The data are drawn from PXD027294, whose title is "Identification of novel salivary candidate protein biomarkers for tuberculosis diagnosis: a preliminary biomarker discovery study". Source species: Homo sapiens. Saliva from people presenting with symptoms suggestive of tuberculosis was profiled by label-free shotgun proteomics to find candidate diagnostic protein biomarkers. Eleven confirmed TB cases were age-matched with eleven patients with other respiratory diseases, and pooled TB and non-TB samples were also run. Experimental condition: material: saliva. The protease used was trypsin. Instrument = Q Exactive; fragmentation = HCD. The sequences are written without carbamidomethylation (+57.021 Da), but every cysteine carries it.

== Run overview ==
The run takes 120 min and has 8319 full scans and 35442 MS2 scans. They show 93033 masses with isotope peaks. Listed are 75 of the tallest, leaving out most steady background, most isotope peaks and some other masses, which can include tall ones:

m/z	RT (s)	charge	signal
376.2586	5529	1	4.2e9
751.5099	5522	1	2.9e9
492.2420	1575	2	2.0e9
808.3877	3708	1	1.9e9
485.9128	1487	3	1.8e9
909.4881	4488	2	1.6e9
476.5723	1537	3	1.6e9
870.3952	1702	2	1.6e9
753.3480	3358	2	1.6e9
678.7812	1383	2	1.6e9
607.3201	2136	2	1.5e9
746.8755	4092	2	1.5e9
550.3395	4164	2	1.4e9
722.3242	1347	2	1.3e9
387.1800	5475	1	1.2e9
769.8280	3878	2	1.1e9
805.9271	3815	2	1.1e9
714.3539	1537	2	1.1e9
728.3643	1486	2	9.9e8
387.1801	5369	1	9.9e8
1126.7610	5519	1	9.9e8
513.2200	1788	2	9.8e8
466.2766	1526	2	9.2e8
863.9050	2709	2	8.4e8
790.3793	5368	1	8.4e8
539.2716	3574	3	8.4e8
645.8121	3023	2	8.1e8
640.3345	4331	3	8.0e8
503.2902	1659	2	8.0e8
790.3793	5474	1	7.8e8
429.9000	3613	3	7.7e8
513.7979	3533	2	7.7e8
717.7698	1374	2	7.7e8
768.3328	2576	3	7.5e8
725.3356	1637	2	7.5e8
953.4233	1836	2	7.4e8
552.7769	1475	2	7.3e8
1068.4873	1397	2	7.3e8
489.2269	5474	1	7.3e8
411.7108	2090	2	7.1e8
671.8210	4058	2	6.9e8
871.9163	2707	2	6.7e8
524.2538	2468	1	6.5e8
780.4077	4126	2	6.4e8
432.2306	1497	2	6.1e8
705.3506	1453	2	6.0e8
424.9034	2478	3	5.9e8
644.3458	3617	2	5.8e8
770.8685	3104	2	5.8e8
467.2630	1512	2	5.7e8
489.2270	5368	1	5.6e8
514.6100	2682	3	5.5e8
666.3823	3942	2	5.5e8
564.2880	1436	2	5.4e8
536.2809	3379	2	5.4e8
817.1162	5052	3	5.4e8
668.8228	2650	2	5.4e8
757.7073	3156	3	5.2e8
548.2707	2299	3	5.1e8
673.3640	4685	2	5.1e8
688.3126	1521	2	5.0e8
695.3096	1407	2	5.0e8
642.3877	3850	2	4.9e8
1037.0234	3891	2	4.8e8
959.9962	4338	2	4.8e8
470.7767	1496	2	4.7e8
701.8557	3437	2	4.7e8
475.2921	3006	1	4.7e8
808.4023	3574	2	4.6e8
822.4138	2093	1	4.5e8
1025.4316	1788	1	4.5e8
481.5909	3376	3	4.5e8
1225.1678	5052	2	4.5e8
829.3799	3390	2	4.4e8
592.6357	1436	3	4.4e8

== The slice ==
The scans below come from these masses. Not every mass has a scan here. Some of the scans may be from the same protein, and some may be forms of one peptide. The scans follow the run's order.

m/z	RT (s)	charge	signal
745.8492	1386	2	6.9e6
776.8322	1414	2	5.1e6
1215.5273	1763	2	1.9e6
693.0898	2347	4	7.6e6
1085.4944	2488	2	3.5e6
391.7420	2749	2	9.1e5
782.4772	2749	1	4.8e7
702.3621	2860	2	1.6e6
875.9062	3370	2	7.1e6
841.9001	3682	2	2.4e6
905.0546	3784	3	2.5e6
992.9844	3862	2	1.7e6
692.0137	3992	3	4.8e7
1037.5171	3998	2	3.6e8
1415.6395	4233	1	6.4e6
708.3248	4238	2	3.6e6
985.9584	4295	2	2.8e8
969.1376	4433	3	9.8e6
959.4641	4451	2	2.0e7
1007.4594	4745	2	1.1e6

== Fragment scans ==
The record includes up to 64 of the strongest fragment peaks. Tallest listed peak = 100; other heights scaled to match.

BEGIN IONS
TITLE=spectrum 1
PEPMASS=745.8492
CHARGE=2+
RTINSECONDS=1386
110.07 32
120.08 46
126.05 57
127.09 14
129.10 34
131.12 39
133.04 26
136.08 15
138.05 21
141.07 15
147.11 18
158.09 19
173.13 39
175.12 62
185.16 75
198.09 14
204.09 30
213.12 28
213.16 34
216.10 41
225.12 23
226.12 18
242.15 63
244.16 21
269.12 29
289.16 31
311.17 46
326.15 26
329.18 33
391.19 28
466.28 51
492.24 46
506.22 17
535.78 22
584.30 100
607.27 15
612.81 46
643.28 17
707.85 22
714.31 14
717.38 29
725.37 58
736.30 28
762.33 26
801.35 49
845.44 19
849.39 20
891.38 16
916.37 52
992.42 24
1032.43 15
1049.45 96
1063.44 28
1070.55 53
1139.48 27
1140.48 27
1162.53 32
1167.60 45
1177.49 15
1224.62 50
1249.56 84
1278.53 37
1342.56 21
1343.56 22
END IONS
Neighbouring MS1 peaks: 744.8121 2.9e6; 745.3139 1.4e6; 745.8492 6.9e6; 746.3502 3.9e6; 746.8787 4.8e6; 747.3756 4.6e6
Peaks accounted for:
ion	m/z
y1 +R	175.12
y3 +TD	391.19
y4 +D	506.22
y5 +H	643.28
y6 +A	714.31
y7 +S	801.35
y8 +N[+0.9840]	916.37
y9 +F	1063.44
y10 +N	1177.49
y11 +T	1278.53
b2 +VI	213.16
y1-NH3	158.09
a2	185.16
int. ITN-H2O	311.17
int. ITN	329.18
Imm-H	110.07
Imm-F	120.08
Call: VITNFN[+0.9840]SAHDTDR
Estimated confidence: 0.99
Lower-ranked matches: -
From: Protein-glutamine gamma-glutamyltransferase E (TGM3, Q08188)

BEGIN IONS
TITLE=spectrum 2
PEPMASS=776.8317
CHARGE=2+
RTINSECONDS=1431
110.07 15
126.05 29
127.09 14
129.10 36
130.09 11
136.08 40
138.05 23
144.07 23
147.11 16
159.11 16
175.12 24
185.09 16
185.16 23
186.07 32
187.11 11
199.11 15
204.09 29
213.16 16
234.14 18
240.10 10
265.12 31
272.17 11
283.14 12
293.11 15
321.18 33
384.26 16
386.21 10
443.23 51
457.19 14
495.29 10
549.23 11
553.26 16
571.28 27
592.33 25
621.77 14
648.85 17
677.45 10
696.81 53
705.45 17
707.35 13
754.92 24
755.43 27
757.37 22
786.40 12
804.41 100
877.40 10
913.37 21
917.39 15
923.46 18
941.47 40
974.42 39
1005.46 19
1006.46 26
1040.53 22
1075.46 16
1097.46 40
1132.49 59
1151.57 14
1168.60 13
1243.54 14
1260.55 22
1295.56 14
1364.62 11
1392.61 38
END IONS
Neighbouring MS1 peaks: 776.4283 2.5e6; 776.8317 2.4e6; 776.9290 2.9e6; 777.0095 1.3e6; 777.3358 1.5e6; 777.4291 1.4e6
Peaks accounted for:
ion	m/z
y1 +R	175.12
y3 +PN	386.21
y4 +G	443.23
y6 +WQ	757.37
y8 +GC	974.42
y9 +T	1075.46
y10 +G	1132.49
y11 +Q	1260.55
b2 +YE	293.11
y11-NH3	1243.54
y11-H2O++	621.77
a2	265.12
int. QGP	283.14
Imm-Y	136.08
Call: YEQGTGCWQGPNR
Estimated confidence: 0.99
Lower-ranked matches: -
From: Glucosidase 2 subunit beta (PRKCSH, P14314)

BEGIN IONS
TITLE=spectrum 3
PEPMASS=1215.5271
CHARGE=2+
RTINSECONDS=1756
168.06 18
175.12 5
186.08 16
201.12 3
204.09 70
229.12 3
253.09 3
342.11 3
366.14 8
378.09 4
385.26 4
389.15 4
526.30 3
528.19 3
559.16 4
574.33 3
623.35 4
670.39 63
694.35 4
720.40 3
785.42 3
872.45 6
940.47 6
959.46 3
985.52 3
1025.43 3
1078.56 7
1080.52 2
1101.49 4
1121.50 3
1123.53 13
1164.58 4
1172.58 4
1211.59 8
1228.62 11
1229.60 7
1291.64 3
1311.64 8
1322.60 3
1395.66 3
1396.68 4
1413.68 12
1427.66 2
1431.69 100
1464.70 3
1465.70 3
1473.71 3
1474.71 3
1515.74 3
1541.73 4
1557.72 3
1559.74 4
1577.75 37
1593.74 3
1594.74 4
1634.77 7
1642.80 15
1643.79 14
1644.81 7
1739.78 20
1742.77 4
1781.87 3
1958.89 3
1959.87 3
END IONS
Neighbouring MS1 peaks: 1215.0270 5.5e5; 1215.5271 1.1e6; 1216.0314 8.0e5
Peaks accounted for:
ion	m/z
y1 +R	175.12
y3 +PL	385.26
y6 +PTS	670.39
y7 +D	785.42
y8 +S	872.45
y9 +I	985.52
ox HexNAc-2H2O	168.06
ox HexNAc-H2O	186.08
ox HexNAc	204.09
ox HexHexNAc	366.14
ox Hex2HexNAc	528.19
Y0	1228.62
Y1	1431.69
Y1+Fuc	1577.75
Y2	1634.77
Y4	1958.89
int. IS	201.12
Call: EN[+1200.4280]ISDPTSPLR at M+1
Estimated confidence: 0.90
Lower-ranked matches: -
From: Immunoglobulin J chain (JCHAIN, P01591)

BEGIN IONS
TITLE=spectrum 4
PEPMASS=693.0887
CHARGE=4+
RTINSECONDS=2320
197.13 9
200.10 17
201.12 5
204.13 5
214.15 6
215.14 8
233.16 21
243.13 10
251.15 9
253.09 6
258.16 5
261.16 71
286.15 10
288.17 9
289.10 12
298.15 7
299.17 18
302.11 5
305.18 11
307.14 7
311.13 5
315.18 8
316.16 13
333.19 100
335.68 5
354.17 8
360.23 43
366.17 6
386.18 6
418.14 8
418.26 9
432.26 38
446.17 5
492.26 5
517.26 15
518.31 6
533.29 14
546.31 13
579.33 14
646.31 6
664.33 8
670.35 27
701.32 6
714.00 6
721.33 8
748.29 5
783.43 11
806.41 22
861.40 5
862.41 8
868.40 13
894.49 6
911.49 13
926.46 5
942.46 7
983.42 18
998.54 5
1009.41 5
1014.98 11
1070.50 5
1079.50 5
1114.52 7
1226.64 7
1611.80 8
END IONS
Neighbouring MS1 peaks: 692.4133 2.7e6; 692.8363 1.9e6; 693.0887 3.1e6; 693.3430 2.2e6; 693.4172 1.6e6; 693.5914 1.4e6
Peaks accounted for:
ion	m/z
y2 +GK	204.13
y3 +T	305.18
y4 +I	418.26
y5 +D	533.29
y6 +H	670.35
y6++	335.68
y7 +I	783.43
y8 +Q	911.49
y11 +DTV	1226.64
y14 +PCK	1611.80
y14++	806.41
y17++ +CQE	1014.98
y19++ +AQ	1114.52
b3 +VAQ	299.17
y4-NH3++	201.12
y15-NH3++	862.41
y18-NH3++	1070.50
int. IHD	366.17
int. PCK	386.18
int. CQE	418.14
int. PCKDTV	701.32
Call: VAQLEAQCQEPCKDTVQIHDITGK at M+1
Estimated confidence: 0.90
Lower-ranked matches: -
From: Fibrinogen gamma chain (FGG, P02679)

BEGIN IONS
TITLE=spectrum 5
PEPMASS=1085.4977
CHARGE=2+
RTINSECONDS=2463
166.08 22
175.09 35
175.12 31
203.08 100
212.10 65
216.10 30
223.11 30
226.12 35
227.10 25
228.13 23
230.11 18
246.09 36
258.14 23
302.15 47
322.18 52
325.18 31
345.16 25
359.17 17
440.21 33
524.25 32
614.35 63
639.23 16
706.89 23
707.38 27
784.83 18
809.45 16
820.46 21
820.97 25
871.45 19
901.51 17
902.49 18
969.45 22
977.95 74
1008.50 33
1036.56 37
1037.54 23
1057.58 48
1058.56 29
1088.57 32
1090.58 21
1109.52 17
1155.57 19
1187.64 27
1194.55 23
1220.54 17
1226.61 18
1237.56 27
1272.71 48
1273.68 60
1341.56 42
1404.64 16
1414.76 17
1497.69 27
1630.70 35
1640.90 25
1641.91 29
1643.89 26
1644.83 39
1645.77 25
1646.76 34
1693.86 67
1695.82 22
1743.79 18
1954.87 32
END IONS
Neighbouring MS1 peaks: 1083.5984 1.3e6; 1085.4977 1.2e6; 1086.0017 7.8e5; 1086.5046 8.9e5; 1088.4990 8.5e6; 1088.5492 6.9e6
Peaks accounted for:
ion	m/z
y5	614.35
y7 +EQ	871.45
y8 +H	1008.50
y9 +F	1155.57
y10 +A	1226.61
y13 +DT[+27.9949]C	1630.70
y14 +L	1743.79
y16 +PN	1954.87
y16++	977.95
b2 +SQ	216.10
y2-NH3	258.14
int. PNL	325.18
int. PNLD	440.21
Call: SQPNLDT[+27.9949]CAFHEQPELQK
Estimated confidence: 0.40
Lower-ranked matches: -
From: Cystatin-S (CST4, P01036) (or a close relative), if the peptide is right

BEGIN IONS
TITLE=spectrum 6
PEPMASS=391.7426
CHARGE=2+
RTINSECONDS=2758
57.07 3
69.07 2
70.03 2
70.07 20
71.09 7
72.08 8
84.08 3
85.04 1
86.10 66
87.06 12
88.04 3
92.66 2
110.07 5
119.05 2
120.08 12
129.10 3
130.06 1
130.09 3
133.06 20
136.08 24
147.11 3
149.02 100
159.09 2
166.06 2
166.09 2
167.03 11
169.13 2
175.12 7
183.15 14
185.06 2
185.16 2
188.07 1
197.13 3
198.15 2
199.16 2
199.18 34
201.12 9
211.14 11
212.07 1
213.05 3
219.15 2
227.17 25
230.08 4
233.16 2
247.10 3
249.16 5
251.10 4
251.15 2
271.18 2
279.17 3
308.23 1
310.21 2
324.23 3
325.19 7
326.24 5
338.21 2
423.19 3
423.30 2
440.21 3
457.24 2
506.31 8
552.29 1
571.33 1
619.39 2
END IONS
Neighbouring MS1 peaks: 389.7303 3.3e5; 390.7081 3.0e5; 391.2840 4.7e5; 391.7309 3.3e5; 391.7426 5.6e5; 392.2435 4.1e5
Peaks accounted for:
ion	m/z
y1 +N	133.06
y2 +N	247.10
y4 +PL	457.24
b2 +II	227.17
b3 +V	326.24
b4 +P	423.30
y2-NH3	230.08
y4-NH3	440.21
b3-H2O	308.23
a2	199.18
int. IVP	310.21
int. PLN	325.19
Imm-P	70.07
Imm-V	72.08
Imm-L/I	86.10
Imm-N	87.06
Call: IIVPLNN
Estimated confidence: 0.95
Lower-ranked matches: -
From: Immunoglobulin J chain (JCHAIN, P01591)

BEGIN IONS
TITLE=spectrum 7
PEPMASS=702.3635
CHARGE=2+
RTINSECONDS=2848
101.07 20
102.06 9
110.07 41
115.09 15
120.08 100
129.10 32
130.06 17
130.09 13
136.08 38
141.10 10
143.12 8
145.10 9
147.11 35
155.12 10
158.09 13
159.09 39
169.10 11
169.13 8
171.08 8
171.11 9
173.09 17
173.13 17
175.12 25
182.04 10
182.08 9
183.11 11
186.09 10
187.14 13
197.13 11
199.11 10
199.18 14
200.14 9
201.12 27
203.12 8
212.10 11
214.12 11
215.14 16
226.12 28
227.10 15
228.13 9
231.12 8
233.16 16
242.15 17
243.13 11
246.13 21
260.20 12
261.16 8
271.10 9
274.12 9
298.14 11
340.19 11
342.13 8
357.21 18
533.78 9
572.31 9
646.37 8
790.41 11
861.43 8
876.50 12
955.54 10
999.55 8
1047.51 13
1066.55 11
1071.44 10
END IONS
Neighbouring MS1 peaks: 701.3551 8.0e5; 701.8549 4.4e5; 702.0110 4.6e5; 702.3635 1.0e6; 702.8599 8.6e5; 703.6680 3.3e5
Peaks accounted for:
ion	m/z
y3 +PQL	357.21
b2 +AP	169.10
b7	790.41
b10 +AGE	1047.51
y2-H2O	242.15
y2-NH3	243.13
y3-NH3	340.19
a2	141.10
Imm-Q	101.07
Imm-E	102.06
Imm-H	110.07
Call: APLEHELAGEPQL
Estimated confidence: 0.70
Lower-ranked matches: KDITNQEELWK, probability 0.05
From: Chloride intracellular channel protein 3 (CLIC3, O95833), if the peptide is right

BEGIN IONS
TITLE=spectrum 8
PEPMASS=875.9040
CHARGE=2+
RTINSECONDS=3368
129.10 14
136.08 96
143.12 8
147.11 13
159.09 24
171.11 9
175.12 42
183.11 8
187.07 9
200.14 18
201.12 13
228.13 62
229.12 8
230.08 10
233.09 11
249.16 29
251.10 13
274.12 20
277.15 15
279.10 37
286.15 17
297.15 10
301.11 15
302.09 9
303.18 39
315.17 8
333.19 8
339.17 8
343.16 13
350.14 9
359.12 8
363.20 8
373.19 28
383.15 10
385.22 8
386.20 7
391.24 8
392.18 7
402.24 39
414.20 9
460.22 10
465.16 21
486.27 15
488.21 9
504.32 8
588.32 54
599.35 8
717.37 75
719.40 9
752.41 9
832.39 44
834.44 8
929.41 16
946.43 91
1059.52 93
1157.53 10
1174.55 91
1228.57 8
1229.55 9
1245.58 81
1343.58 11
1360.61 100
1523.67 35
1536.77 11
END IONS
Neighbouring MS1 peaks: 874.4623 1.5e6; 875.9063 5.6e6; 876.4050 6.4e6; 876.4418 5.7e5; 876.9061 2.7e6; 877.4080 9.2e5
Peaks accounted for:
ion	m/z
y1 +R	175.12
y2 +Q	303.18
y3 +V	402.24
y4 +W	588.32
y5 +E	717.37
y6 +D	832.39
y7 +N	946.43
y8 +L	1059.52
y9 +D	1174.55
y10 +A	1245.58
y11 +D	1360.61
y12 +Y	1523.67
b3 +GGI	228.13
y2-NH3	286.15
y3-NH3	385.22
y7-NH3	929.41
y9-NH3	1157.53
y11-NH3	1343.58
b4-H2O	373.19
b5-H2O	488.21
a3	200.14
int. GI-CO	143.12
int. GI	171.11
int. DA	187.07
int. DL-CO	201.12
int. DL	229.12
int. ND	230.08
int. IY-CO	249.16
int. YD-CO	251.10
int. IY	277.15
int. YD	279.10
int. DLN	343.16
int. NDE	359.12
int. IYD	392.18
int. ADLN	414.20
int. YDAD	465.16
Imm-Y	136.08
Imm-W	159.09
Call: GGIYDADLNDEWVQR
Estimated confidence: 0.99
Lower-ranked matches: -
From: Cystatin-S (CST4, P01036)

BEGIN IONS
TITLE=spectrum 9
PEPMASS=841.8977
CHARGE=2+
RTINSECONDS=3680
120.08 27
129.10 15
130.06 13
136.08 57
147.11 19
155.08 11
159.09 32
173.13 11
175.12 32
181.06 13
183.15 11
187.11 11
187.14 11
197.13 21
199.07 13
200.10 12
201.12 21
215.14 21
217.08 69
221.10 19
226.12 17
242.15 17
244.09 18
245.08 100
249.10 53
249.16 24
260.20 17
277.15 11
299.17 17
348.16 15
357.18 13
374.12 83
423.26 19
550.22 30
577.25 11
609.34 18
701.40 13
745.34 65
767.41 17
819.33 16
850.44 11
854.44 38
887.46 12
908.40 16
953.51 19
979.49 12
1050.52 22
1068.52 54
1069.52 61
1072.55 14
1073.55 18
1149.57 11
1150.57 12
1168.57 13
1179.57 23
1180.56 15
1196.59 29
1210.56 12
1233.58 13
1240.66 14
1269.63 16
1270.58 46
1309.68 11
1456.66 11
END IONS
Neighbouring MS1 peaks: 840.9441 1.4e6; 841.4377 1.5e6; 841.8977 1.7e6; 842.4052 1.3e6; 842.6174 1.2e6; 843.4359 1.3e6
Peaks accounted for:
ion	m/z
y1 +K	147.11
y2 +L	260.20
y3 +Y	423.26
y4 +W	609.34
y6 +GT	767.41
y7 +S	854.44
y8 +V	953.51
y10 +QD	1196.59
y11 +I	1309.68
b2 +DE	245.08
b3 +E	374.12
y1-H2O	129.10
y9-H2O	1050.52
y10-NH3	1179.57
a2	217.08
int. VS	187.11
int. IQ	242.15
int. QD	244.09
int. YL-CO	249.16
int. YL	277.15
int. IQD	357.18
Imm-Y	136.08
Imm-W	159.09
Call: DEEIQDVSGTWYLK
Estimated confidence: 0.99
Lower-ranked matches: -
From: Lipocalin-1 (LCN1, P31025) (or a close relative)

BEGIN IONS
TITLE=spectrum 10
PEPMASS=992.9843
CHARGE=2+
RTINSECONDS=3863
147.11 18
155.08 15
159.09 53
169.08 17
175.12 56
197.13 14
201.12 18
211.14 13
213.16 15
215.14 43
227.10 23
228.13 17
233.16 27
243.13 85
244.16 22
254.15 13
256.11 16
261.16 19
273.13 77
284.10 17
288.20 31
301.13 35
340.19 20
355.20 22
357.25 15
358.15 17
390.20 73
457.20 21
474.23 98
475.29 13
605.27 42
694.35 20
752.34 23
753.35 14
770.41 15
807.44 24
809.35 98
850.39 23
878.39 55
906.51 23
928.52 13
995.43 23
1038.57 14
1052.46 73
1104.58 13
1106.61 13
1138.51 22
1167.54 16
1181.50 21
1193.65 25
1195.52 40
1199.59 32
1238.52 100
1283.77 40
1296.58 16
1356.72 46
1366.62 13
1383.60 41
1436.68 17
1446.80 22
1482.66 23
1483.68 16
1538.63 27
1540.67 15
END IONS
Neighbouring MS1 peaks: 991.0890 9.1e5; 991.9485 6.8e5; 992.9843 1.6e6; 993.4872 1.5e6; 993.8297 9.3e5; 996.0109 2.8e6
Peaks accounted for:
ion	m/z
y1 +K	147.11
y8	878.39
y10 +PY	1138.51
y11 +G	1195.52
y12 +T	1296.58
y13 +S	1383.60
y14 +V	1482.66
b2 +LE	243.13
b3 +F	390.20
a2	215.14
Call: LEFIVSTGPYPS[+27.9949]ESAMTK
Estimated confidence: 0.30
Lower-ranked matches: LEFIVSTGPYPSES[+27.9949]AMTK, probability 0.30; LEFIVSTGPYPSESAMT[+27.9949]K, probability 0.20
From: Protein-glutamine gamma-glutamyltransferase E (TGM3, Q08188)

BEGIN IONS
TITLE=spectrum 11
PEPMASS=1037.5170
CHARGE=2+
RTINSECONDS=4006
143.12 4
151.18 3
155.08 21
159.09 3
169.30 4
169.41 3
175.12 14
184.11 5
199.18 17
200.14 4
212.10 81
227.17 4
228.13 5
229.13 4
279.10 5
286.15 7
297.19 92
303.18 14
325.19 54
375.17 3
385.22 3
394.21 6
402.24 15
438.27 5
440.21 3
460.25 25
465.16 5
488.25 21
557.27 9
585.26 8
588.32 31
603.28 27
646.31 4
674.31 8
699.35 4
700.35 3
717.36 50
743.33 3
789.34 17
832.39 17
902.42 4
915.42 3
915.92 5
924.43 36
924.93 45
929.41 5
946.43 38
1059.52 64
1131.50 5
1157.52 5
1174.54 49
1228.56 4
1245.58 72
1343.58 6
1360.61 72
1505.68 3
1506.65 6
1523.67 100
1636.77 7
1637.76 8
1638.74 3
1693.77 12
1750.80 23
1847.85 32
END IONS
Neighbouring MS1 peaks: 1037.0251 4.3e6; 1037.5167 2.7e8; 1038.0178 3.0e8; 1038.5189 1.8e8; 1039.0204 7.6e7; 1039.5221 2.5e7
Relative to scan 8, this peptide measures about 323.23 Da heavier. Shared peaks include that scan's y5, y6, y7, y8, y9, y10, y11 and y12.
Peaks accounted for:
ion	m/z
y1 +R	175.12
y2 +Q	303.18
y3 +V	402.24
y4 +W	588.32
y5 +E	717.36
y6 +D	832.39
y7 +N	946.43
y8 +L	1059.52
y9 +D	1174.54
y10 +A	1245.58
y11 +D	1360.61
y12 +Y	1523.67
y13 +I	1636.77
y14 +G	1693.77
y15 +G	1750.80
y16 +P	1847.85
y16++	924.43
b2 +II	227.17
b5 +PGG	438.27
y2-NH3	286.15
y3-NH3	385.22
y5-H2O	699.35
y7-NH3	929.41
y9-NH3	1157.52
y10-NH3	1228.56
y11-NH3	1343.58
y12-NH3	1506.65
y16-H2O++	915.42
y16-NH3++	915.92
a2	199.18
int. PG	155.08
int. LN-CO	200.14
int. PGG	212.10
int. LN	228.13
int. YD	279.10
int. IPGG	325.19
int. YDAD	465.16
int. PGGIY	488.25
int. PGGIYD	603.28
Imm-W	159.09
y16++ isotope	924.93
y13 isotope	1637.76
Call: IIPGGIYDADLNDEWVQR
Estimated confidence: 0.99
Lower-ranked matches: -
From: Cystatin-S (CST4, P01036)

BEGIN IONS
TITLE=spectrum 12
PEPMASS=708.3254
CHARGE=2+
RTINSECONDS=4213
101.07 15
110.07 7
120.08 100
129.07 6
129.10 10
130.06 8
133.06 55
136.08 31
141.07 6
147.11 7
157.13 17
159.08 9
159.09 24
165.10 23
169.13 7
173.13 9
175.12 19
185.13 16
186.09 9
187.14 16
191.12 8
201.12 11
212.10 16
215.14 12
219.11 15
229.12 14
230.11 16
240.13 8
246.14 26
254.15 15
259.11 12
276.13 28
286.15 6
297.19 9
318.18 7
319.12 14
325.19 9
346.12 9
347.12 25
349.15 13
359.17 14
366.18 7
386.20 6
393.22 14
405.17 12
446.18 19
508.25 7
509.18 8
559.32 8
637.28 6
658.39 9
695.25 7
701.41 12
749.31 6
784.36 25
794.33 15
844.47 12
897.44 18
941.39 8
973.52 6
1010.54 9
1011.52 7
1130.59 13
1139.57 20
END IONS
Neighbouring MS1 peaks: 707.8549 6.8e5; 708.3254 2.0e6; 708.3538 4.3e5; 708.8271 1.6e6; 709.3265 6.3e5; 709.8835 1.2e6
Peaks accounted for:
ion	m/z
y1 +N	133.06
y2 +L	246.14
b3 +YGQ	349.15
b4 +C	509.18
b5 +W	695.25
b6 +V	794.33
b7 +F	941.39
y2-NH3	229.12
y4-H2O	386.20
int. AGT-H2O	212.10
int. AGT	230.11
int. FAG	276.13
int. VFA	318.18
int. GQC	346.12
int. CWV	446.18
Imm-Q	101.07
Imm-F	120.08
Imm-Y	136.08
Imm-W	159.09
Call: YGQCWVFAGTLN
Estimated confidence: 0.99
Lower-ranked matches: -
From: Protein-glutamine gamma-glutamyltransferase E (TGM3, Q08188)

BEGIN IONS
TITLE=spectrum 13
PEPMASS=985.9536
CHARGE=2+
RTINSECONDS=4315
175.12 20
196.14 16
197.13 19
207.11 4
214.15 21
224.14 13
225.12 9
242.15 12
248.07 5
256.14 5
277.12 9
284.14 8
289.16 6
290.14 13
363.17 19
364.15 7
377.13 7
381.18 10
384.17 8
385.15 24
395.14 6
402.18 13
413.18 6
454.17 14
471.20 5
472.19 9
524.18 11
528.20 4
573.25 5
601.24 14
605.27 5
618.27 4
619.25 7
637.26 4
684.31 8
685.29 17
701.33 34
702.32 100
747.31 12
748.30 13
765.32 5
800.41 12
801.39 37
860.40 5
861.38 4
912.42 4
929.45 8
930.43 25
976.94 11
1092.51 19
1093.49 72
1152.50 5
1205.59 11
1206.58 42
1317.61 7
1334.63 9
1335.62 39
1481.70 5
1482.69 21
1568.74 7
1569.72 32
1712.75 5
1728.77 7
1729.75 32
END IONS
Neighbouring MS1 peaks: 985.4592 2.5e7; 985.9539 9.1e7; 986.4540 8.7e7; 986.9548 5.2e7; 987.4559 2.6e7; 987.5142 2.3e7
Peaks accounted for:
ion	m/z
y1 +R	175.12
y2 +D	290.14
y4 +WE	605.27
y5 +P	702.32
y6 +V	801.39
y7 +E	930.43
y8 +Y	1093.49
y9 +I	1206.58
y10 +E	1335.62
y11 +F	1482.69
y12 +S	1569.72
y13 +C	1729.75
b2 +QL	242.15
b3 +C	402.18
b6 +SFE	765.32
y5-H2O	684.31
y5-NH3	685.29
y7-H2O	912.42
y10-H2O	1317.61
b2-H2O	224.14
b2-NH3	225.12
b3-H2O	384.17
b3-NH3	385.15
b4-H2O	471.20
b4-NH3	472.19
b5-H2O	618.27
b5-NH3	619.25
b6-H2O	747.31
b6-NH3	748.30
b7-H2O	860.40
b7-NH3	861.38
b9-H2O	1152.50
a2	214.15
prec-H2O++	976.94
int. VP	197.13
int. CS	248.07
int. PW-CO	256.14
int. FE	277.12
int. PW	284.14
int. CSF-H2O	377.13
int. CSF	395.14
int. PWE	413.18
int. CSFE	524.18
Call: QLCSFEIYEVPWEDR
Estimated confidence: 0.99
Lower-ranked matches: -
From: Cystatin-S (CST4, P01036)

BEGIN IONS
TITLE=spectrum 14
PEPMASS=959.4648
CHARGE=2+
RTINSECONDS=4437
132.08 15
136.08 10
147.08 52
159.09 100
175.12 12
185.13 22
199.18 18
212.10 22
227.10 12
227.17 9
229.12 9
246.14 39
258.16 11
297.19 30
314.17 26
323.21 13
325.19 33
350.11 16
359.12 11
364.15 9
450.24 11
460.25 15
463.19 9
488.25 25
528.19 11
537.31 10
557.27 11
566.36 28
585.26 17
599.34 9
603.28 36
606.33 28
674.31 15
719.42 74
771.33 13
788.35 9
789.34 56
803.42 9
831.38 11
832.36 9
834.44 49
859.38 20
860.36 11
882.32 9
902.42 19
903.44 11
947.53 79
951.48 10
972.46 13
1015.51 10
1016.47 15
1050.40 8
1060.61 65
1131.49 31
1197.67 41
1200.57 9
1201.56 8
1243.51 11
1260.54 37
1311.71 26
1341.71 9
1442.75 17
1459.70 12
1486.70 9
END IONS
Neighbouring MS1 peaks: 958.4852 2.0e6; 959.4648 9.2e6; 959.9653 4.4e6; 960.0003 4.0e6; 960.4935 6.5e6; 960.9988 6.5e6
Relative to scan 11, the neutral mass is about 156.10 Da lighter. Shared peaks include that scan's b2. Shifted by that mass: scan 11's y2 to 147.08 (y1 here), y3 to 246.14 (y2 here).
Peaks accounted for:
ion	m/z
y1 +Q	147.08
y2 +V	246.14
b2 +II	227.17
b10	1015.51
b14	1486.70
y2-NH3	229.12
a2	199.18
Imm-Y	136.08
Imm-W	159.09
Call: IIPGGIYDADLNDEWVQ
Estimated confidence: 0.80
Lower-ranked matches: -
From: Cystatin-S (CST4, P01036), if the peptide is right

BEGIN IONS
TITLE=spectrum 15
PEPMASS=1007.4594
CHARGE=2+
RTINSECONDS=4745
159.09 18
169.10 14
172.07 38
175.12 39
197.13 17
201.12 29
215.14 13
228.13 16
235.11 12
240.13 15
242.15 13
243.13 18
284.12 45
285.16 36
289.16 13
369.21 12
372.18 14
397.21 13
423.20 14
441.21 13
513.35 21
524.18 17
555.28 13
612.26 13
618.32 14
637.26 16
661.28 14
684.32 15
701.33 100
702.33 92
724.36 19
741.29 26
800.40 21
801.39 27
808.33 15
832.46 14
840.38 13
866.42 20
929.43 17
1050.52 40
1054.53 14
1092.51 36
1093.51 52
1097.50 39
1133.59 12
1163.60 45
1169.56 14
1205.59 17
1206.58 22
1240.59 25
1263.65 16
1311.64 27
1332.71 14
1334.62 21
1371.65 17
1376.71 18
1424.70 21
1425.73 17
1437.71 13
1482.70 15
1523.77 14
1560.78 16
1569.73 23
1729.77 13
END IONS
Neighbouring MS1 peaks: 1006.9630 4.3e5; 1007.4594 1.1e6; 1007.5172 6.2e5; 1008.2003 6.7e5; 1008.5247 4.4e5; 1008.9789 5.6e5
Relative to scan 13, this peptide measures about 43.01 Da heavier. Shared peaks include that scan's y1, y5, y6, y8, y9, y11, y12 and y13. Moved by the same mass: that scan's b2 to 285.16, b6 to 808.33.
Peaks accounted for:
ion	m/z
y1 +R	175.12
y5	702.33
y6 +V	801.39
y8 +YE	1093.51
y9 +I	1206.58
y11 +FE	1482.70
y12 +S	1569.73
y13 +C	1729.77
b1 +[+43.0058]-Q	172.07
b2 +L	285.16
b6	808.33
y5-H2O	684.32
b5-H2O	661.28
int. CSFE	524.18
Imm-W	159.09
Call: [+43.0058]-QLCSFEIYEVPWEDR
Estimated confidence: 0.90
Lower-ranked matches: -
From: Cystatin-S (CST4, P01036)

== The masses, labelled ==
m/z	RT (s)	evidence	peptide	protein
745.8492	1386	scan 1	VITNFN[+0.9840]SAHDTDR	TGM3
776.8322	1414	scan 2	YEQGTGCWQGPNR	PRKCSH
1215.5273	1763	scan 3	EN[+1200.4280]ISDPTSPLR at M+1	JCHAIN
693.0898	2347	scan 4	VAQLEAQCQEPCKDTVQIHDITGK at M+1	FGG
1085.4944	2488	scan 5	SQPNLDT[+27.9949]CAFHEQPELQK (only a guess)	CST4 (or a close relative), if the peptide is right
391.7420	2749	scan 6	IIVPLNN	JCHAIN
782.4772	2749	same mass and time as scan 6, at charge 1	IIVPLNN	JCHAIN
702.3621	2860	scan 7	APLEHELAGEPQL (uncertain)	CLIC3, if the peptide is right
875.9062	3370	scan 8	GGIYDADLNDEWVQR	CST4
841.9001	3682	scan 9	DEEIQDVSGTWYLK	LCN1 (or a close relative)
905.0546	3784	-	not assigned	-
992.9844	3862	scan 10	LEFIVSTGPYPS[+27.9949]ESAMTK (site uncertain)	TGM3
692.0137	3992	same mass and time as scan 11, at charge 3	IIPGGIYDADLNDEWVQR	CST4
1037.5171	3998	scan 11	IIPGGIYDADLNDEWVQR	CST4
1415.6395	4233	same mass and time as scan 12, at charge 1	YGQCWVFAGTLN	TGM3
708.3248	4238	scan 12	YGQCWVFAGTLN	TGM3
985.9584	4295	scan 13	QLCSFEIYEVPWEDR	CST4
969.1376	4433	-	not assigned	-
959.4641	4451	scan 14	IIPGGIYDADLNDEWVQ (uncertain)	CST4, if the peptide is right
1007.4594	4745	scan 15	[+43.0058]-QLCSFEIYEVPWEDR	CST4

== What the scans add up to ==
- Scans 1, 10 and 12: 3 peptides of Protein-glutamine gamma-glutamyltransferase E (TGM3, Q08188). These scans cover residues 54-71, 270-281 and 293-305 of its 693 residues.
- Scans 3 and 6: 2 peptides of Immunoglobulin J chain (JCHAIN, P01591). These scans cover residues 62-68 and 70-80 of its 159 residues.
- Scans 8, 11, 13 and 15: 3 peptides of Cystatin-S (CST4, P01036). These scans cover residues 29-46 and 116-130 of its 141 residues. Scans 5 and 14 may belong here too.